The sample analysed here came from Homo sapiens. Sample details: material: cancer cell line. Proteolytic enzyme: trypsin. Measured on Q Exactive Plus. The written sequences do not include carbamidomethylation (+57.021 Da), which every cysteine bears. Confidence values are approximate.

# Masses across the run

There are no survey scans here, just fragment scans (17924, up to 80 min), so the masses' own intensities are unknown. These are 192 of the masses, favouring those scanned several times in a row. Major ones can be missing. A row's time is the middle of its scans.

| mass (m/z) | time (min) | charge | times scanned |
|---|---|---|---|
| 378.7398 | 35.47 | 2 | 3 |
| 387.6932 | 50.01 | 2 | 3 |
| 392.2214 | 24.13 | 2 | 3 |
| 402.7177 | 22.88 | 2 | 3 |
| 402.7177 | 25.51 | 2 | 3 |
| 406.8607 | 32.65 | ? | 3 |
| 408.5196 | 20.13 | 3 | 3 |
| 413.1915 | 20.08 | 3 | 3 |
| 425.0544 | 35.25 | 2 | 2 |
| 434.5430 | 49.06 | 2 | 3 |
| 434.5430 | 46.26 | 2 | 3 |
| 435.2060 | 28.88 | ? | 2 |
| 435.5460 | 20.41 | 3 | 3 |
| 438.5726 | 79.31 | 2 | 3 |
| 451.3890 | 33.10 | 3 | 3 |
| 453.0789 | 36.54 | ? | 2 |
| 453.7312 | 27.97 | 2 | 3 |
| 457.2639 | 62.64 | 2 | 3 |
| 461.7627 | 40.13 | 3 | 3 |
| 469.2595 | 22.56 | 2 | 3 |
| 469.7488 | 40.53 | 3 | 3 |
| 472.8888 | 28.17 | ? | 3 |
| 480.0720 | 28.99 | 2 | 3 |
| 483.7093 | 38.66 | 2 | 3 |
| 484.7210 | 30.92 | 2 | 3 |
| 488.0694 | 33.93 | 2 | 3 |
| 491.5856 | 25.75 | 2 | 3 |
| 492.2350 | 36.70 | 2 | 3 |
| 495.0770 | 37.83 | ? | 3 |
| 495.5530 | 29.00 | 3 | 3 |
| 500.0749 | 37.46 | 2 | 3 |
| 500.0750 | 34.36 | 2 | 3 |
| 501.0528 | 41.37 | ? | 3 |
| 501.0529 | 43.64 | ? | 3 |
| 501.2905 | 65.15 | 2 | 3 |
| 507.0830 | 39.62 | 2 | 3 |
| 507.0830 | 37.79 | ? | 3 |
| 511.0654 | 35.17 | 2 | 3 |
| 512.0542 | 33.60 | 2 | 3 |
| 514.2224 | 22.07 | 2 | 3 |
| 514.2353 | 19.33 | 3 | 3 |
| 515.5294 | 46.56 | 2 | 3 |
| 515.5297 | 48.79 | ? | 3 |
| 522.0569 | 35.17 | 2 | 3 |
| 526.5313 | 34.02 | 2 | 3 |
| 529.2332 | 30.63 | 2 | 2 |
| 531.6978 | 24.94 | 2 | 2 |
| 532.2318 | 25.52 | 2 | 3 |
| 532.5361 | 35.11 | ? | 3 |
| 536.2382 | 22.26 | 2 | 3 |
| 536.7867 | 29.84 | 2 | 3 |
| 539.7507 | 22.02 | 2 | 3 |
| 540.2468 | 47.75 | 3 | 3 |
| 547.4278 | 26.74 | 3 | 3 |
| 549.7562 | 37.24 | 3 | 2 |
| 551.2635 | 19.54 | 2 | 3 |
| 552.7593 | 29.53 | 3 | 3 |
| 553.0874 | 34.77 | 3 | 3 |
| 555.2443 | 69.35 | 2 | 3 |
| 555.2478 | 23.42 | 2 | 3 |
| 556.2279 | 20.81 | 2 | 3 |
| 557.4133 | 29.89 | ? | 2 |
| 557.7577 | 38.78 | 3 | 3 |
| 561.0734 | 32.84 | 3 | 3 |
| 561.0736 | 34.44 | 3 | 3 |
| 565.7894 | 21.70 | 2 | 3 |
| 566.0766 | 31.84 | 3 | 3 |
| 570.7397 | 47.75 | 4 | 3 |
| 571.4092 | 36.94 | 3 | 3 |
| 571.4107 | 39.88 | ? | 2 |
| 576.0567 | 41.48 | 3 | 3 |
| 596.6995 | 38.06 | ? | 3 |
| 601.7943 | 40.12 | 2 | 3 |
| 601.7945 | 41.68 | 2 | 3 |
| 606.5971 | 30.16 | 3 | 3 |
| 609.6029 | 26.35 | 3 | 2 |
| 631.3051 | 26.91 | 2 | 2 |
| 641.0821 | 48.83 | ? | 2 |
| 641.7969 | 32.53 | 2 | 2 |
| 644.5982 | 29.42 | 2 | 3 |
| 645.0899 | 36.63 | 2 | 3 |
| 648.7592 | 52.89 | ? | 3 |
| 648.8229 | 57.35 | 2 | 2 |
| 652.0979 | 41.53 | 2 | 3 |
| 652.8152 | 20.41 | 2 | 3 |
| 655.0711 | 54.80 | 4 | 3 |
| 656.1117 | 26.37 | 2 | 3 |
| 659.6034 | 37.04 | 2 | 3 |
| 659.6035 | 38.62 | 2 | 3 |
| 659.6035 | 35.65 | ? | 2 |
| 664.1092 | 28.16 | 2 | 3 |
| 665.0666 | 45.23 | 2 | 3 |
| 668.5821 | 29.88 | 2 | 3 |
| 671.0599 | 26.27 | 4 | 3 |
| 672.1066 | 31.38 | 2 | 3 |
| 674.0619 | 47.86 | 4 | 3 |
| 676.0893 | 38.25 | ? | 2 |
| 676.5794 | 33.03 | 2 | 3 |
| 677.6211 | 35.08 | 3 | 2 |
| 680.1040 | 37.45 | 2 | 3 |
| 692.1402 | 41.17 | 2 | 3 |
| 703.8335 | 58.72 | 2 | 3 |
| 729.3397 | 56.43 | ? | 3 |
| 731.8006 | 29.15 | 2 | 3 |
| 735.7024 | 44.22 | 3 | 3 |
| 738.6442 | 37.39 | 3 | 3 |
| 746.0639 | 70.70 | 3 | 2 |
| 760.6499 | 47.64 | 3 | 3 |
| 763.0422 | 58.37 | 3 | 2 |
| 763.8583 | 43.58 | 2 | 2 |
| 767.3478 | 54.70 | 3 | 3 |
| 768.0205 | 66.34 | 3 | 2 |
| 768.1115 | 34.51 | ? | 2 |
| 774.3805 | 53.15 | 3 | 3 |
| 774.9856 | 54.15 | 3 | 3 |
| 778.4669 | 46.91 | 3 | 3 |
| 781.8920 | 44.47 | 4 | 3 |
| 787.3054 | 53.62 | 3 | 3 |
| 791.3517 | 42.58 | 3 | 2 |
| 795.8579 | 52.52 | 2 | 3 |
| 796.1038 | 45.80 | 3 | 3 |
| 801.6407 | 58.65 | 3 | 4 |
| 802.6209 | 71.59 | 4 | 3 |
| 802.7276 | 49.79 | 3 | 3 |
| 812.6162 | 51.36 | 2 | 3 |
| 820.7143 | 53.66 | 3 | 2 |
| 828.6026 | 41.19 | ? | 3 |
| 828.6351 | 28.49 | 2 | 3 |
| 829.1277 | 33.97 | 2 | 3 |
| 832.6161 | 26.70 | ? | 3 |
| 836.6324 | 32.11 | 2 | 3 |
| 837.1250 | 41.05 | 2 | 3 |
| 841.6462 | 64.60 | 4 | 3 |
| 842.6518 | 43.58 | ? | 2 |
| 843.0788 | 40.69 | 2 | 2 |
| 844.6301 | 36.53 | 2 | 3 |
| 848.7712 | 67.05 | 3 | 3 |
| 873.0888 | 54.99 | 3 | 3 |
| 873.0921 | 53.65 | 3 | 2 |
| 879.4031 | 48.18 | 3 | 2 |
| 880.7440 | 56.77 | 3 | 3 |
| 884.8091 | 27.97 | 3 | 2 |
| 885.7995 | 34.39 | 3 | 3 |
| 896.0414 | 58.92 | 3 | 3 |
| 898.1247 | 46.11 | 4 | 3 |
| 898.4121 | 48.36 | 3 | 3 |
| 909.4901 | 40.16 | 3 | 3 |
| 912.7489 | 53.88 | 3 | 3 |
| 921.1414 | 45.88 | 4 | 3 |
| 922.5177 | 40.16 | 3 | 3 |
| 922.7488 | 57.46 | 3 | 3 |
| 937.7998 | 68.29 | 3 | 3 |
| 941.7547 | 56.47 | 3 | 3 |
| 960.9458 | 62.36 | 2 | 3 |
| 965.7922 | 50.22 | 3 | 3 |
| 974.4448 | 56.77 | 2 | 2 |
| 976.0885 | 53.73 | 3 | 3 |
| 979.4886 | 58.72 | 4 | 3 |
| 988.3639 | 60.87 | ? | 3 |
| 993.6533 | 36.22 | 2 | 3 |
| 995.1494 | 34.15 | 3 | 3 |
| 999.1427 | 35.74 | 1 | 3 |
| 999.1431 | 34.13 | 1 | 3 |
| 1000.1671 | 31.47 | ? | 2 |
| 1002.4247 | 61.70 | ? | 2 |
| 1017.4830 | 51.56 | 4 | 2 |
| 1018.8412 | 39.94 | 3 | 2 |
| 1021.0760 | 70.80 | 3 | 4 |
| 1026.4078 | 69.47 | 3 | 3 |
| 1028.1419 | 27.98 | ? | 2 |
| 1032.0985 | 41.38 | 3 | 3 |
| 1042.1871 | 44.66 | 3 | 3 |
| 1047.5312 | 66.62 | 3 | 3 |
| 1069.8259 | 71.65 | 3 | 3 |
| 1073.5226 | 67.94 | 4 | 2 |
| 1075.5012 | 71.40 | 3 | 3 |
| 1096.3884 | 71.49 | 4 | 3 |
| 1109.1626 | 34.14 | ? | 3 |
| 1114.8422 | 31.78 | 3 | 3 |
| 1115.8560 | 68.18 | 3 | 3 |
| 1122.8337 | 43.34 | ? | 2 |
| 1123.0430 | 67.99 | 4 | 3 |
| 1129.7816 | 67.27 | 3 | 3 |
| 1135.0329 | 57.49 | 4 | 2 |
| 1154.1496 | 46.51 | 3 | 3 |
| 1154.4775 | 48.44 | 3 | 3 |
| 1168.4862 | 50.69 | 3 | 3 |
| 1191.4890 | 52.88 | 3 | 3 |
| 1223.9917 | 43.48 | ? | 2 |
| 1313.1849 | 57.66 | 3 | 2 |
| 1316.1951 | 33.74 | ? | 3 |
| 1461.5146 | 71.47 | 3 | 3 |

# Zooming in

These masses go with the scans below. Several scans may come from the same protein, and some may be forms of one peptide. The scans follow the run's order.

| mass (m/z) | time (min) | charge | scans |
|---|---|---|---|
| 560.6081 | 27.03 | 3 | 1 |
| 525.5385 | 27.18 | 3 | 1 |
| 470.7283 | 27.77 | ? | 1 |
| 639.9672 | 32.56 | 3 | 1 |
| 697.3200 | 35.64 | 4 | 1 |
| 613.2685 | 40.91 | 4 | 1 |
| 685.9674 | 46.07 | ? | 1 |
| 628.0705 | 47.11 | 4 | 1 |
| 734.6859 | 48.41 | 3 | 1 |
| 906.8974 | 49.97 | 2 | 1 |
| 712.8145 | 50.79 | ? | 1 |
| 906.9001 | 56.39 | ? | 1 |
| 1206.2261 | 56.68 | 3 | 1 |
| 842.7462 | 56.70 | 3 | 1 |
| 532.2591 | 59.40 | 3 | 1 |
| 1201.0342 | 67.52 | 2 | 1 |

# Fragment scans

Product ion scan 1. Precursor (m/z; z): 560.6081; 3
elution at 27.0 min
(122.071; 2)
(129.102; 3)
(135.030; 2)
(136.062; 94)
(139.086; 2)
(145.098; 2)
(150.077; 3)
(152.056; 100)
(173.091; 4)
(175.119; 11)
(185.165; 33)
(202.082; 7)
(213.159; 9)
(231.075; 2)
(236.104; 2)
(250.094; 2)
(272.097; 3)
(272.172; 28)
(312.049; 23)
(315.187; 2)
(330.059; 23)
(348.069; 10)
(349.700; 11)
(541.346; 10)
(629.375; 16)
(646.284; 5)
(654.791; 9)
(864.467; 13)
Candidate peptides: {"VLTANSNPSS(+79.97)PSAAKR": "likely"}
Source protein: MRG/MORF4L-binding protein (MRGBP, Q9NV56), if the peptide is right
Fragment ions: 175.119 is y(1), 185.165 is a(2), 213.159 is b(2), 315.187 is y(6)++, 349.700 is y(7)-H3PO4++, 629.375 is y(6)

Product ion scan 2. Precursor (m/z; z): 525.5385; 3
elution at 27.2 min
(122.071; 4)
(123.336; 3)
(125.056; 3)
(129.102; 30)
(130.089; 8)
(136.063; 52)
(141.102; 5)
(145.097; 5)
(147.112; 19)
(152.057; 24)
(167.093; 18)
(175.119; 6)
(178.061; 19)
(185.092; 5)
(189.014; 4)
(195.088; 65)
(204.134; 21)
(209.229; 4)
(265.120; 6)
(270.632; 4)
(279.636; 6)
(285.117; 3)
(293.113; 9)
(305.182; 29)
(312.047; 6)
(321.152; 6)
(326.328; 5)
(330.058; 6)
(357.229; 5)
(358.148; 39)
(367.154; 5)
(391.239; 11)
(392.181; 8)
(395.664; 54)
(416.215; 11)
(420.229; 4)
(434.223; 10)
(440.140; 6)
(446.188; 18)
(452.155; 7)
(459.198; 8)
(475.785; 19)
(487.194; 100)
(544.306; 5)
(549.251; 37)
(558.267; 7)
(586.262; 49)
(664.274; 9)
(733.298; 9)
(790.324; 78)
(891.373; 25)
Candidate peptides: {"GHYEVTGS(+79.97)DDETGK": "confident"}
Source protein: Neuroblast differentiation-associated protein AHNAK (AHNAK, Q09666)
Fragment ions: 129.102 is y(1)-H2O, 130.089 is y(1)-NH3, 147.112 is y(1), 167.093 is a(2), 195.088 is b(2), 204.134 is y(2), 265.120 is internal YE-CO, 293.113 is internal YE, 305.182 is y(3), 358.148 is b(3), 367.154 is y(7)-H3PO4++, 392.181 is internal YEV, 395.664 is y(8)-H3PO4++, 416.215 is y(4)-H2O, 434.223 is y(4), 446.188 is y(9)-H3PO4++, 459.198 is a(4), 487.194 is b(4), 549.251 is y(5), 558.267 is a(5), 586.262 is b(5), 664.274 is y(6), 733.298 is y(7)-H3PO4, 790.324 is y(8)-H3PO4, 891.373 is y(9)-H3PO4

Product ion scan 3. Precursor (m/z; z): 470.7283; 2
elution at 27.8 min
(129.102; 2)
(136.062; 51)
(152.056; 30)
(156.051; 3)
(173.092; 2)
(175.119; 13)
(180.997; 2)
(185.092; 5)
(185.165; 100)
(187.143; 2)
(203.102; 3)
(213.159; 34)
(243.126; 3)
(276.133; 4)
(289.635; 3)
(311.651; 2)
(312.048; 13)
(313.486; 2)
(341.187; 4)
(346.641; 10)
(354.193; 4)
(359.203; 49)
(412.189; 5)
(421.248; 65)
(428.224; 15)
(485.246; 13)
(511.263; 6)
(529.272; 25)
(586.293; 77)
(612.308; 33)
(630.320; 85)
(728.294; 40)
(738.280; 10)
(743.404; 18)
Candidate peptides: {"VLTTS(+79.97)PSR": "probable"}
Source protein: Pleckstrin homology-like domain family B member 1 (PHLDB1, Q86UU1)
Fragment ions: 175.119 is y(1), 185.092 is internal PS, 185.165 is a(2), 203.102 is internal TT, 213.159 is b(2), 341.187 is y(3)-H2O, 359.203 is y(3), 412.189 is y(7)-H2O++, 428.224 is y(4)-H3PO4, 529.272 is y(5)-H3PO4, 630.320 is y(6)-H3PO4, 728.294 is y(6), 743.404 is y(7)-H3PO4

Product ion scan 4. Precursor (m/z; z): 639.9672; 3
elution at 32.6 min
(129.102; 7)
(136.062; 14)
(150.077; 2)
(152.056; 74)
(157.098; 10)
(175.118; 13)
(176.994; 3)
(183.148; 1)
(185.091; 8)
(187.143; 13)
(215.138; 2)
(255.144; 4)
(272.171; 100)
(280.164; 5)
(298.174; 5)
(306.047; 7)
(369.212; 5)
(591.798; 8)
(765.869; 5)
Candidate peptides: {"SPLAMSHASGVKTS(+79.97)PDPR": "possible", "SPLAMSHASGVKT(+79.97)SPDPR": "unlikely", "SPLAMSHAS(+79.97)GVKTSPDPR": "unlikely", "SPLAMS(+79.97)HASGVKTSPDPR": "unlikely"}
Source protein: Lysine-rich nucleolar protein 1 (KNOP1, Q1ED39)
Fragment ions for the first candidate: 157.098 is a(2), 175.118 is y(1), 185.091 is b(2), 255.144 is y(2)-NH3, 272.171 is y(2), 280.164 is b(3)-H2O, 298.174 is b(3), 369.212 is b(4)

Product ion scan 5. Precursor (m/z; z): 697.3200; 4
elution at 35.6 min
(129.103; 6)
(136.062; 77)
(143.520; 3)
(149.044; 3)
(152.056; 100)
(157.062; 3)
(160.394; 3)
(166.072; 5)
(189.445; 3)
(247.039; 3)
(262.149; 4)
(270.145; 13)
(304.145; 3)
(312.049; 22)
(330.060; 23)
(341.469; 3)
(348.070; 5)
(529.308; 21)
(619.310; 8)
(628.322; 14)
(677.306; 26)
Candidate peptides: no confident match

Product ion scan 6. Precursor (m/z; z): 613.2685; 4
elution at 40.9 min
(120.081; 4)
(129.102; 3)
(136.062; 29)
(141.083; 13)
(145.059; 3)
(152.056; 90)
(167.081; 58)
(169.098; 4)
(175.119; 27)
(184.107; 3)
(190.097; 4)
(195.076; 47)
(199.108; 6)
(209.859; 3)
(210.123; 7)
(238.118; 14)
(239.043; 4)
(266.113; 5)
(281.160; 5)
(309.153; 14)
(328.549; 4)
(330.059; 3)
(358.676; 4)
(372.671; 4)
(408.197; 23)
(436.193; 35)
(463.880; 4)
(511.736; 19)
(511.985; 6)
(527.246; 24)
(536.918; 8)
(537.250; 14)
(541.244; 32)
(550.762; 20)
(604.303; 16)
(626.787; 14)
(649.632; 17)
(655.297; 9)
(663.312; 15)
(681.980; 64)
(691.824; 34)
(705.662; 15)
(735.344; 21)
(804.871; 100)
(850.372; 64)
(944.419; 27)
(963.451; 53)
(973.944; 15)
Candidate peptides: {"AS(+79.97)PAPGSGHPEGPGAHLDMNSLDR": "confident"}
Source protein: Mitochondrial import receptor subunit TOM70 (TOMM70, O94826)
Fragment ions: 145.059 is internal GS, 169.098 is internal PA, 175.119 is y(1), 238.118 is b(3)-H3PO4, 239.043 is b(2), 309.153 is b(4)-H3PO4, 372.671 is b(9)-H3PO4++, 436.193 is internal PGSGH, 536.918 is y(15)+++, 537.250 is y(15)+++ iso1, 550.762 is y(9)++, 604.303 is y(5), 626.787 is b(15)-H3PO4++, 649.632 is y(19)+++, 663.312 is y(12)++, 681.980 is y(20)+++, 691.824 is y(13)++, 705.662 is y(21)+++, 735.344 is y(6), 804.871 is y(15)++, 850.372 is y(7), 963.451 is y(8), 973.944 is y(19)++

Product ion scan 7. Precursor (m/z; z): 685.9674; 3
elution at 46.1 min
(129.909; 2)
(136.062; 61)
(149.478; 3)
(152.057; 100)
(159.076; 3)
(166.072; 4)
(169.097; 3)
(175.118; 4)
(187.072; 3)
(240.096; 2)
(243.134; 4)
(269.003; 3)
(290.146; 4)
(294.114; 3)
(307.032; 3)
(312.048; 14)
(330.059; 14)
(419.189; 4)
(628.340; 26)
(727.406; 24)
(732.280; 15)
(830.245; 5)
Candidate peptides: {"RTIQEVLEEQS(+79.97)EDEDR": "probable"}
Source protein: DNA ligase 1 (LIG1, P18858)
Fragment ions: 175.118 is y(1), 290.146 is y(2), 419.189 is y(3), 628.340 is b(5), 727.406 is b(6), 732.280 is y(6)-H3PO4, 830.245 is y(6)

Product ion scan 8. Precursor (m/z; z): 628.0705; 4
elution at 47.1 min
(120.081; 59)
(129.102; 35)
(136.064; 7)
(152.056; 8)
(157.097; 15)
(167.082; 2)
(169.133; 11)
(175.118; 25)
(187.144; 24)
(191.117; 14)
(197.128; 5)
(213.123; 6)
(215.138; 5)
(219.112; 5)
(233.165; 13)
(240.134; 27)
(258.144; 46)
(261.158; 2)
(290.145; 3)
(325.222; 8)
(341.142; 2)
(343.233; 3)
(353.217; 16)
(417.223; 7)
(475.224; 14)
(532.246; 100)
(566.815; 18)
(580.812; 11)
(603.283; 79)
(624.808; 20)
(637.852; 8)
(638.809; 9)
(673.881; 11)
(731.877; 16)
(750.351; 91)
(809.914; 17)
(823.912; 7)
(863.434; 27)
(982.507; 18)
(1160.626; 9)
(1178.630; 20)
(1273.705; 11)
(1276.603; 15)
Candidate peptides: {"GVTIPYRPKPSSS(+79.97)PVIFAGGQDR": "possible", "GVTIPYRPKPSS(+79.97)SPVIFAGGQDR": "unlikely", "GVTIPYRPKPS(+79.97)SSPVIFAGGQDR": "unlikely"}
Source protein: Poly(rC)-binding protein 2 (PCBP2, Q15366)
Fragment ions for the first candidate: 120.081 is Imm-F, 129.102 is a(2), 157.097 is b(2), 169.133 is internal PV-CO, 175.118 is y(1), 187.144 is internal TI-CO, 191.117 is internal FA-CO, 197.128 is internal PV, 215.138 is internal TI, 219.112 is internal FA, 233.165 is internal IF-CO, 240.134 is b(3)-H2O, 258.144 is b(3), 261.158 is internal IF, 290.145 is y(2), 353.217 is b(4)-H2O, 417.223 is internal PYR, 475.224 is y(4), 532.246 is y(5), 603.283 is y(6), 750.351 is y(7), 823.912 is b(15)++, 863.434 is y(8)

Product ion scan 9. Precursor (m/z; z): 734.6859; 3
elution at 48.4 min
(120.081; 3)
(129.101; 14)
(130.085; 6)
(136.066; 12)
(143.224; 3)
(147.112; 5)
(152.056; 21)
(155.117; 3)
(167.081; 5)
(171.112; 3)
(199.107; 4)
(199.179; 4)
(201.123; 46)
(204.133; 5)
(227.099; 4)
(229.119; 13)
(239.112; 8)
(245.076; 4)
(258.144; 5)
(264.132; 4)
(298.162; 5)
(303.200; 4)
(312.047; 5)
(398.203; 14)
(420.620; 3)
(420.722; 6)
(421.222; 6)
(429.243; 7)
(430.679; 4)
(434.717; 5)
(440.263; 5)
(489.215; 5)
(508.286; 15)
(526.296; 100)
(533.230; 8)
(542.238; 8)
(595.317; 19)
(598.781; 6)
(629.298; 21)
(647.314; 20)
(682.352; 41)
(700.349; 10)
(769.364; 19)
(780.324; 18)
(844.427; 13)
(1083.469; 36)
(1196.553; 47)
Candidate peptides: {"DLGTQNHTSELILSS(+79.97)PPGQK": "probable"}
Source protein: Microtubule-associated tumor suppressor 1 (MTUS1, Q9ULD2)
Fragment ions: 129.101 is y(1)-H2O, 130.085 is y(1)-NH3, 147.112 is y(1), 171.112 is internal LG, 201.123 is a(2), 229.119 is b(2), 239.112 is internal HT, 258.144 is a(3), 298.162 is y(6)-H3PO4++, 429.243 is y(4), 526.296 is y(5), 533.230 is b(10)-H2O++, 542.238 is b(10)++, 595.317 is y(6)-H3PO4, 598.781 is b(11)++, 629.298 is b(6), 682.352 is y(7)-H3PO4, 780.324 is y(7), 1083.469 is b(10), 1196.553 is b(11)

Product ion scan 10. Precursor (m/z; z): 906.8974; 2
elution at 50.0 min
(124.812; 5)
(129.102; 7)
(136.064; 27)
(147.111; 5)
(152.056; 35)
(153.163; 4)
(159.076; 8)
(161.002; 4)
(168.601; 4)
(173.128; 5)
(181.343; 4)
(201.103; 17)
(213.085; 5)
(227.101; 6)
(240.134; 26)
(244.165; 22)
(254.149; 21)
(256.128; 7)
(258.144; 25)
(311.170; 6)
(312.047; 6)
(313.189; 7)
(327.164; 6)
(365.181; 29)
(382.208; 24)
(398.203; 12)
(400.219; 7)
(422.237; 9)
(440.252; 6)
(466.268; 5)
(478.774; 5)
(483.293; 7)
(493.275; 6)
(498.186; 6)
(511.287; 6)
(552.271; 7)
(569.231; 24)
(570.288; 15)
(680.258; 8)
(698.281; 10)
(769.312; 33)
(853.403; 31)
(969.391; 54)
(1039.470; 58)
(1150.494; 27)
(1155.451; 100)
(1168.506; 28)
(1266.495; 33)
Candidate peptides: {"ASLGSLEGEAEAEASS(+79.97)PK": "probable", "ASLGSLEGEAEAEAS(+79.97)SPK": "unlikely"}
Source protein: Neuroblast differentiation-associated protein AHNAK (AHNAK, Q09666)
Fragment ions for the first candidate: 129.102 is y(1)-H2O, 147.111 is y(1), 159.076 is b(2), 240.134 is internal SLG-H2O, 244.165 is y(2), 254.149 is b(3)-H2O, 258.144 is internal SLG, 311.170 is b(4)-H2O, 313.189 is y(3)-H3PO4, 398.203 is b(5)-H2O, 400.219 is y(4)-H3PO4, 511.287 is b(6)-H2O, 569.231 is y(5), 680.258 is y(6)-H2O, 698.281 is y(6), 769.312 is y(7), 969.391 is y(9), 1155.451 is y(11), 1266.495 is y(12)-H2O

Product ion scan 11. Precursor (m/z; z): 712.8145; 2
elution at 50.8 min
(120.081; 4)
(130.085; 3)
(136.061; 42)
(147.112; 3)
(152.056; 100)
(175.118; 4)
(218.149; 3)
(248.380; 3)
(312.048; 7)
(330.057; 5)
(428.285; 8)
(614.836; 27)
Candidate peptides: {"S(+79.97)PSDLHIS(+79.97)PLAK": "likely", "SPS(+79.97)DLHIS(+79.97)PLAK": "unlikely", "S(+79.97)PS(+79.97)DLHISPLAK": "unlikely"}
Source protein: Protein Wiz (WIZ, O95785)
Fragment ions for the first candidate: 130.085 is y(1)-NH3, 147.112 is y(1), 218.149 is y(2), 428.285 is y(4)

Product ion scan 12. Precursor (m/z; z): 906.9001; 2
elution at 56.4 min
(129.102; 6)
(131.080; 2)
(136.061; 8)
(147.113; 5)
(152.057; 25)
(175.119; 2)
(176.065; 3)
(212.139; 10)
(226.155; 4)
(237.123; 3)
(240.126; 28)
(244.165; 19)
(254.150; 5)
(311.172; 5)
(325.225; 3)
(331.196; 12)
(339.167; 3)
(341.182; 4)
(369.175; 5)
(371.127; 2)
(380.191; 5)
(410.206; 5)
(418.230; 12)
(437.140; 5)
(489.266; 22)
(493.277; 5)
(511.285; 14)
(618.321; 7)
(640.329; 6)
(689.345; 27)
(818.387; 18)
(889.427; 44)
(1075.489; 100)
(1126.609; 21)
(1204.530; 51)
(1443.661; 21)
Candidate peptides: {"AS(+79.97)LGSLEGEAEAEASSPK": "possible", "ASLGS(+79.97)LEGEAEAEASSPK": "possible"}
Source protein: Neuroblast differentiation-associated protein AHNAK (AHNAK, Q09666)
Fragment ions for the first candidate: 129.102 is y(1)-H2O, 147.113 is y(1), 226.155 is y(2)-H2O, 244.165 is y(2), 254.150 is b(3)-H3PO4, 311.172 is b(4)-H3PO4, 331.196 is y(3), 418.230 is y(4), 489.266 is y(5), 511.285 is b(6)-H3PO4, 640.329 is b(7)-H3PO4, 689.345 is y(7), 818.387 is y(8), 889.427 is y(9), 1075.489 is y(11), 1204.530 is y(12), 1443.661 is y(15)-H2O

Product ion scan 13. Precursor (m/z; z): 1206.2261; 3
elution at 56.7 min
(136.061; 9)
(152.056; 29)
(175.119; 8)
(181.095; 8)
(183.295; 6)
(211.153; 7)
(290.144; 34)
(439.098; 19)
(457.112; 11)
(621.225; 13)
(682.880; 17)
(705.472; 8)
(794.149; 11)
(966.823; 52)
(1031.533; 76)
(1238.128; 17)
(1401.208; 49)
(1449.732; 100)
Candidate peptides: {"TAS(+79.97)T(+79.97)PTPPQTGGGLEPQANGETPQVAVIVRPDDR": "unlikely", "TAST(+79.97)PT(+79.97)PPQTGGGLEPQANGETPQVAVIVRPDDR": "unlikely", "T(+79.97)AST(+79.97)PTPPQTGGGLEPQANGETPQVAVIVRPDDR": "unlikely", "TAS(+79.97)TPT(+79.97)PPQTGGGLEPQANGETPQVAVIVRPDDR": "unlikely"}
Source protein: Eukaryotic translation initiation factor 4 gamma 1 (EIF4G1, Q04637), if the peptide is right
Fragment ions for the first candidate: 175.119 is y(1), 290.144 is y(2), 621.225 is b(6)-H3PO4, 682.880 is y(12)++, 1031.533 is y(19)++, 1238.128 is y(24)++, 1401.208 is y(27)++, 1449.732 is y(28)++

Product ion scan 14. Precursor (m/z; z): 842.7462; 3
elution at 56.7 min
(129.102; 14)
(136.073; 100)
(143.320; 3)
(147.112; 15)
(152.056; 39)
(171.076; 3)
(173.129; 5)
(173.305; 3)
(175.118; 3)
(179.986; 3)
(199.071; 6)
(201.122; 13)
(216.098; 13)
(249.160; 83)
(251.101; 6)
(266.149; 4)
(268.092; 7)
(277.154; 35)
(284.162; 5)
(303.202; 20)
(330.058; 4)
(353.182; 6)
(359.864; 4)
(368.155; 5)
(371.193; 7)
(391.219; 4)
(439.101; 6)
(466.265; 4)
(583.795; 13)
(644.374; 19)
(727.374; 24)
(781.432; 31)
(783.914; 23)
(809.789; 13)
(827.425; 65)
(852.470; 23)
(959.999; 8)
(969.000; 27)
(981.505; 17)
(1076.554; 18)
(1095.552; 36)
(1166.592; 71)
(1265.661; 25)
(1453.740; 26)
Candidate peptides: {"IYSQS(+79.97)TLSLSTVANEAHNNLGVK": "likely", "IYSQST(+79.97)LSLSTVANEAHNNLGVK": "unlikely", "IYS(+79.97)QSTLSLSTVANEAHNNLGVK": "unlikely"}
Source protein: Calmodulin-regulated spectrin-associated protein 3 (CAMSAP3, Q9P1Y5)
Fragment ions for the first candidate: 129.102 is y(1)-H2O, 136.073 is Imm-Y, 147.112 is y(1), 173.129 is internal LS-CO, 201.122 is internal LS, 216.098 is internal SQ, 249.160 is a(2), 251.101 is internal YS, 277.154 is b(2), 303.202 is y(3), 391.219 is y(7)++, 583.795 is y(11)++, 644.374 is y(6), 727.374 is y(14)++, 781.432 is y(7), 783.914 is y(15)++, 827.425 is y(16)++, 852.470 is y(8), 969.000 is y(19)-H3PO4++, 981.505 is y(9), 1076.554 is y(21)-H3PO4++, 1095.552 is y(10), 1166.592 is y(11), 1265.661 is y(12), 1453.740 is y(14)

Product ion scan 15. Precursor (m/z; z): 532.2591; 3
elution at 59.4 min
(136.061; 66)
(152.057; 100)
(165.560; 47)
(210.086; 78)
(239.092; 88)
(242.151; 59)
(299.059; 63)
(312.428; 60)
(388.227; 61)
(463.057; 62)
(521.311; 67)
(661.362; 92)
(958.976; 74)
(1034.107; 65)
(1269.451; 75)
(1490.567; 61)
Candidate peptides: {"LQLS(+79.97)PWESSVVNR": "probable"}
Source protein: Ensconsin (MAP7, Q14244)
Fragment ions: 242.151 is b(2), 388.227 is y(3), 521.311 is b(5)-H3PO4, 661.362 is y(6)

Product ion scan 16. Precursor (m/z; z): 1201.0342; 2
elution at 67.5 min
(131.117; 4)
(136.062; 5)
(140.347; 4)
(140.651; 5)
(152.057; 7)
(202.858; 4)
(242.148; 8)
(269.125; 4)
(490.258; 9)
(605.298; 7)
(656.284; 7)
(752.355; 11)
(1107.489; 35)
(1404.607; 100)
Candidate peptides: {"LQTTDNLLPMS(+79.97)PEEFDEVSR": "probable"}
Source protein: Signal transducer and activator of transcription 1-alpha/beta (STAT1, P42224)
Fragment ions: 242.148 is b(2), 490.258 is y(4), 656.284 is b(6)-NH3, 752.355 is y(6), 1107.489 is y(9), 1404.607 is y(12)-H3PO4

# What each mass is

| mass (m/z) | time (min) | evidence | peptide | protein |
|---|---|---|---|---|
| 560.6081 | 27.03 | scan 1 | VLTANSNPSS(+79.97)PSAAKR (uncertain) | MRGBP, if the peptide is right |
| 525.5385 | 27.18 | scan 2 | GHYEVTGS(+79.97)DDETGK | AHNAK |
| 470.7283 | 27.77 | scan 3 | VLTTS(+79.97)PSR | PHLDB1 |
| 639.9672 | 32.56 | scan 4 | SPLAMSHASGVKTS(+79.97)PDPR (site uncertain) | KNOP1 |
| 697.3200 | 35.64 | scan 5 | unknown | - |
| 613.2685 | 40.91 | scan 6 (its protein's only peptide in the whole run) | AS(+79.97)PAPGSGHPEGPGAHLDMNSLDR | TOMM70 (rests on one peptide) |
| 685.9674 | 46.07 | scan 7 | RTIQEVLEEQS(+79.97)EDEDR | LIG1 |
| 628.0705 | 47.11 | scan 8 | GVTIPYRPKPSSS(+79.97)PVIFAGGQDR (site uncertain) | PCBP2 |
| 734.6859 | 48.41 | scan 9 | DLGTQNHTSELILSS(+79.97)PPGQK | MTUS1 |
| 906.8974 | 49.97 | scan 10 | ASLGSLEGEAEAEASS(+79.97)PK (site uncertain) | AHNAK |
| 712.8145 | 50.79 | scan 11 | S(+79.97)PSDLHIS(+79.97)PLAK (site uncertain) | WIZ |
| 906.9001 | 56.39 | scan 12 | AS(+79.97)LGSLEGEAEAEASSPK (site uncertain) | AHNAK |
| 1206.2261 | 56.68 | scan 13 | TAS(+79.97)T(+79.97)PTPPQTGGGLEPQANGETPQVAVIVRPDDR (only a guess) | EIF4G1, if the peptide is right |
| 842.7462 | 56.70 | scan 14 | IYSQS(+79.97)TLSLSTVANEAHNNLGVK (site uncertain) | CAMSAP3 |
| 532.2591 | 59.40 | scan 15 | LQLS(+79.97)PWESSVVNR | MAP7 |
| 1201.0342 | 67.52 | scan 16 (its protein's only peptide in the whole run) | LQTTDNLLPMS(+79.97)PEEFDEVSR | STAT1 (rests on one peptide) |

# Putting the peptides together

- Scans 2, 10 and 12: 2 peptides of Neuroblast differentiation-associated protein AHNAK (AHNAK, Q09666). These scans cover residues 5748-5765 and 5834-5847 of its 5890 residues.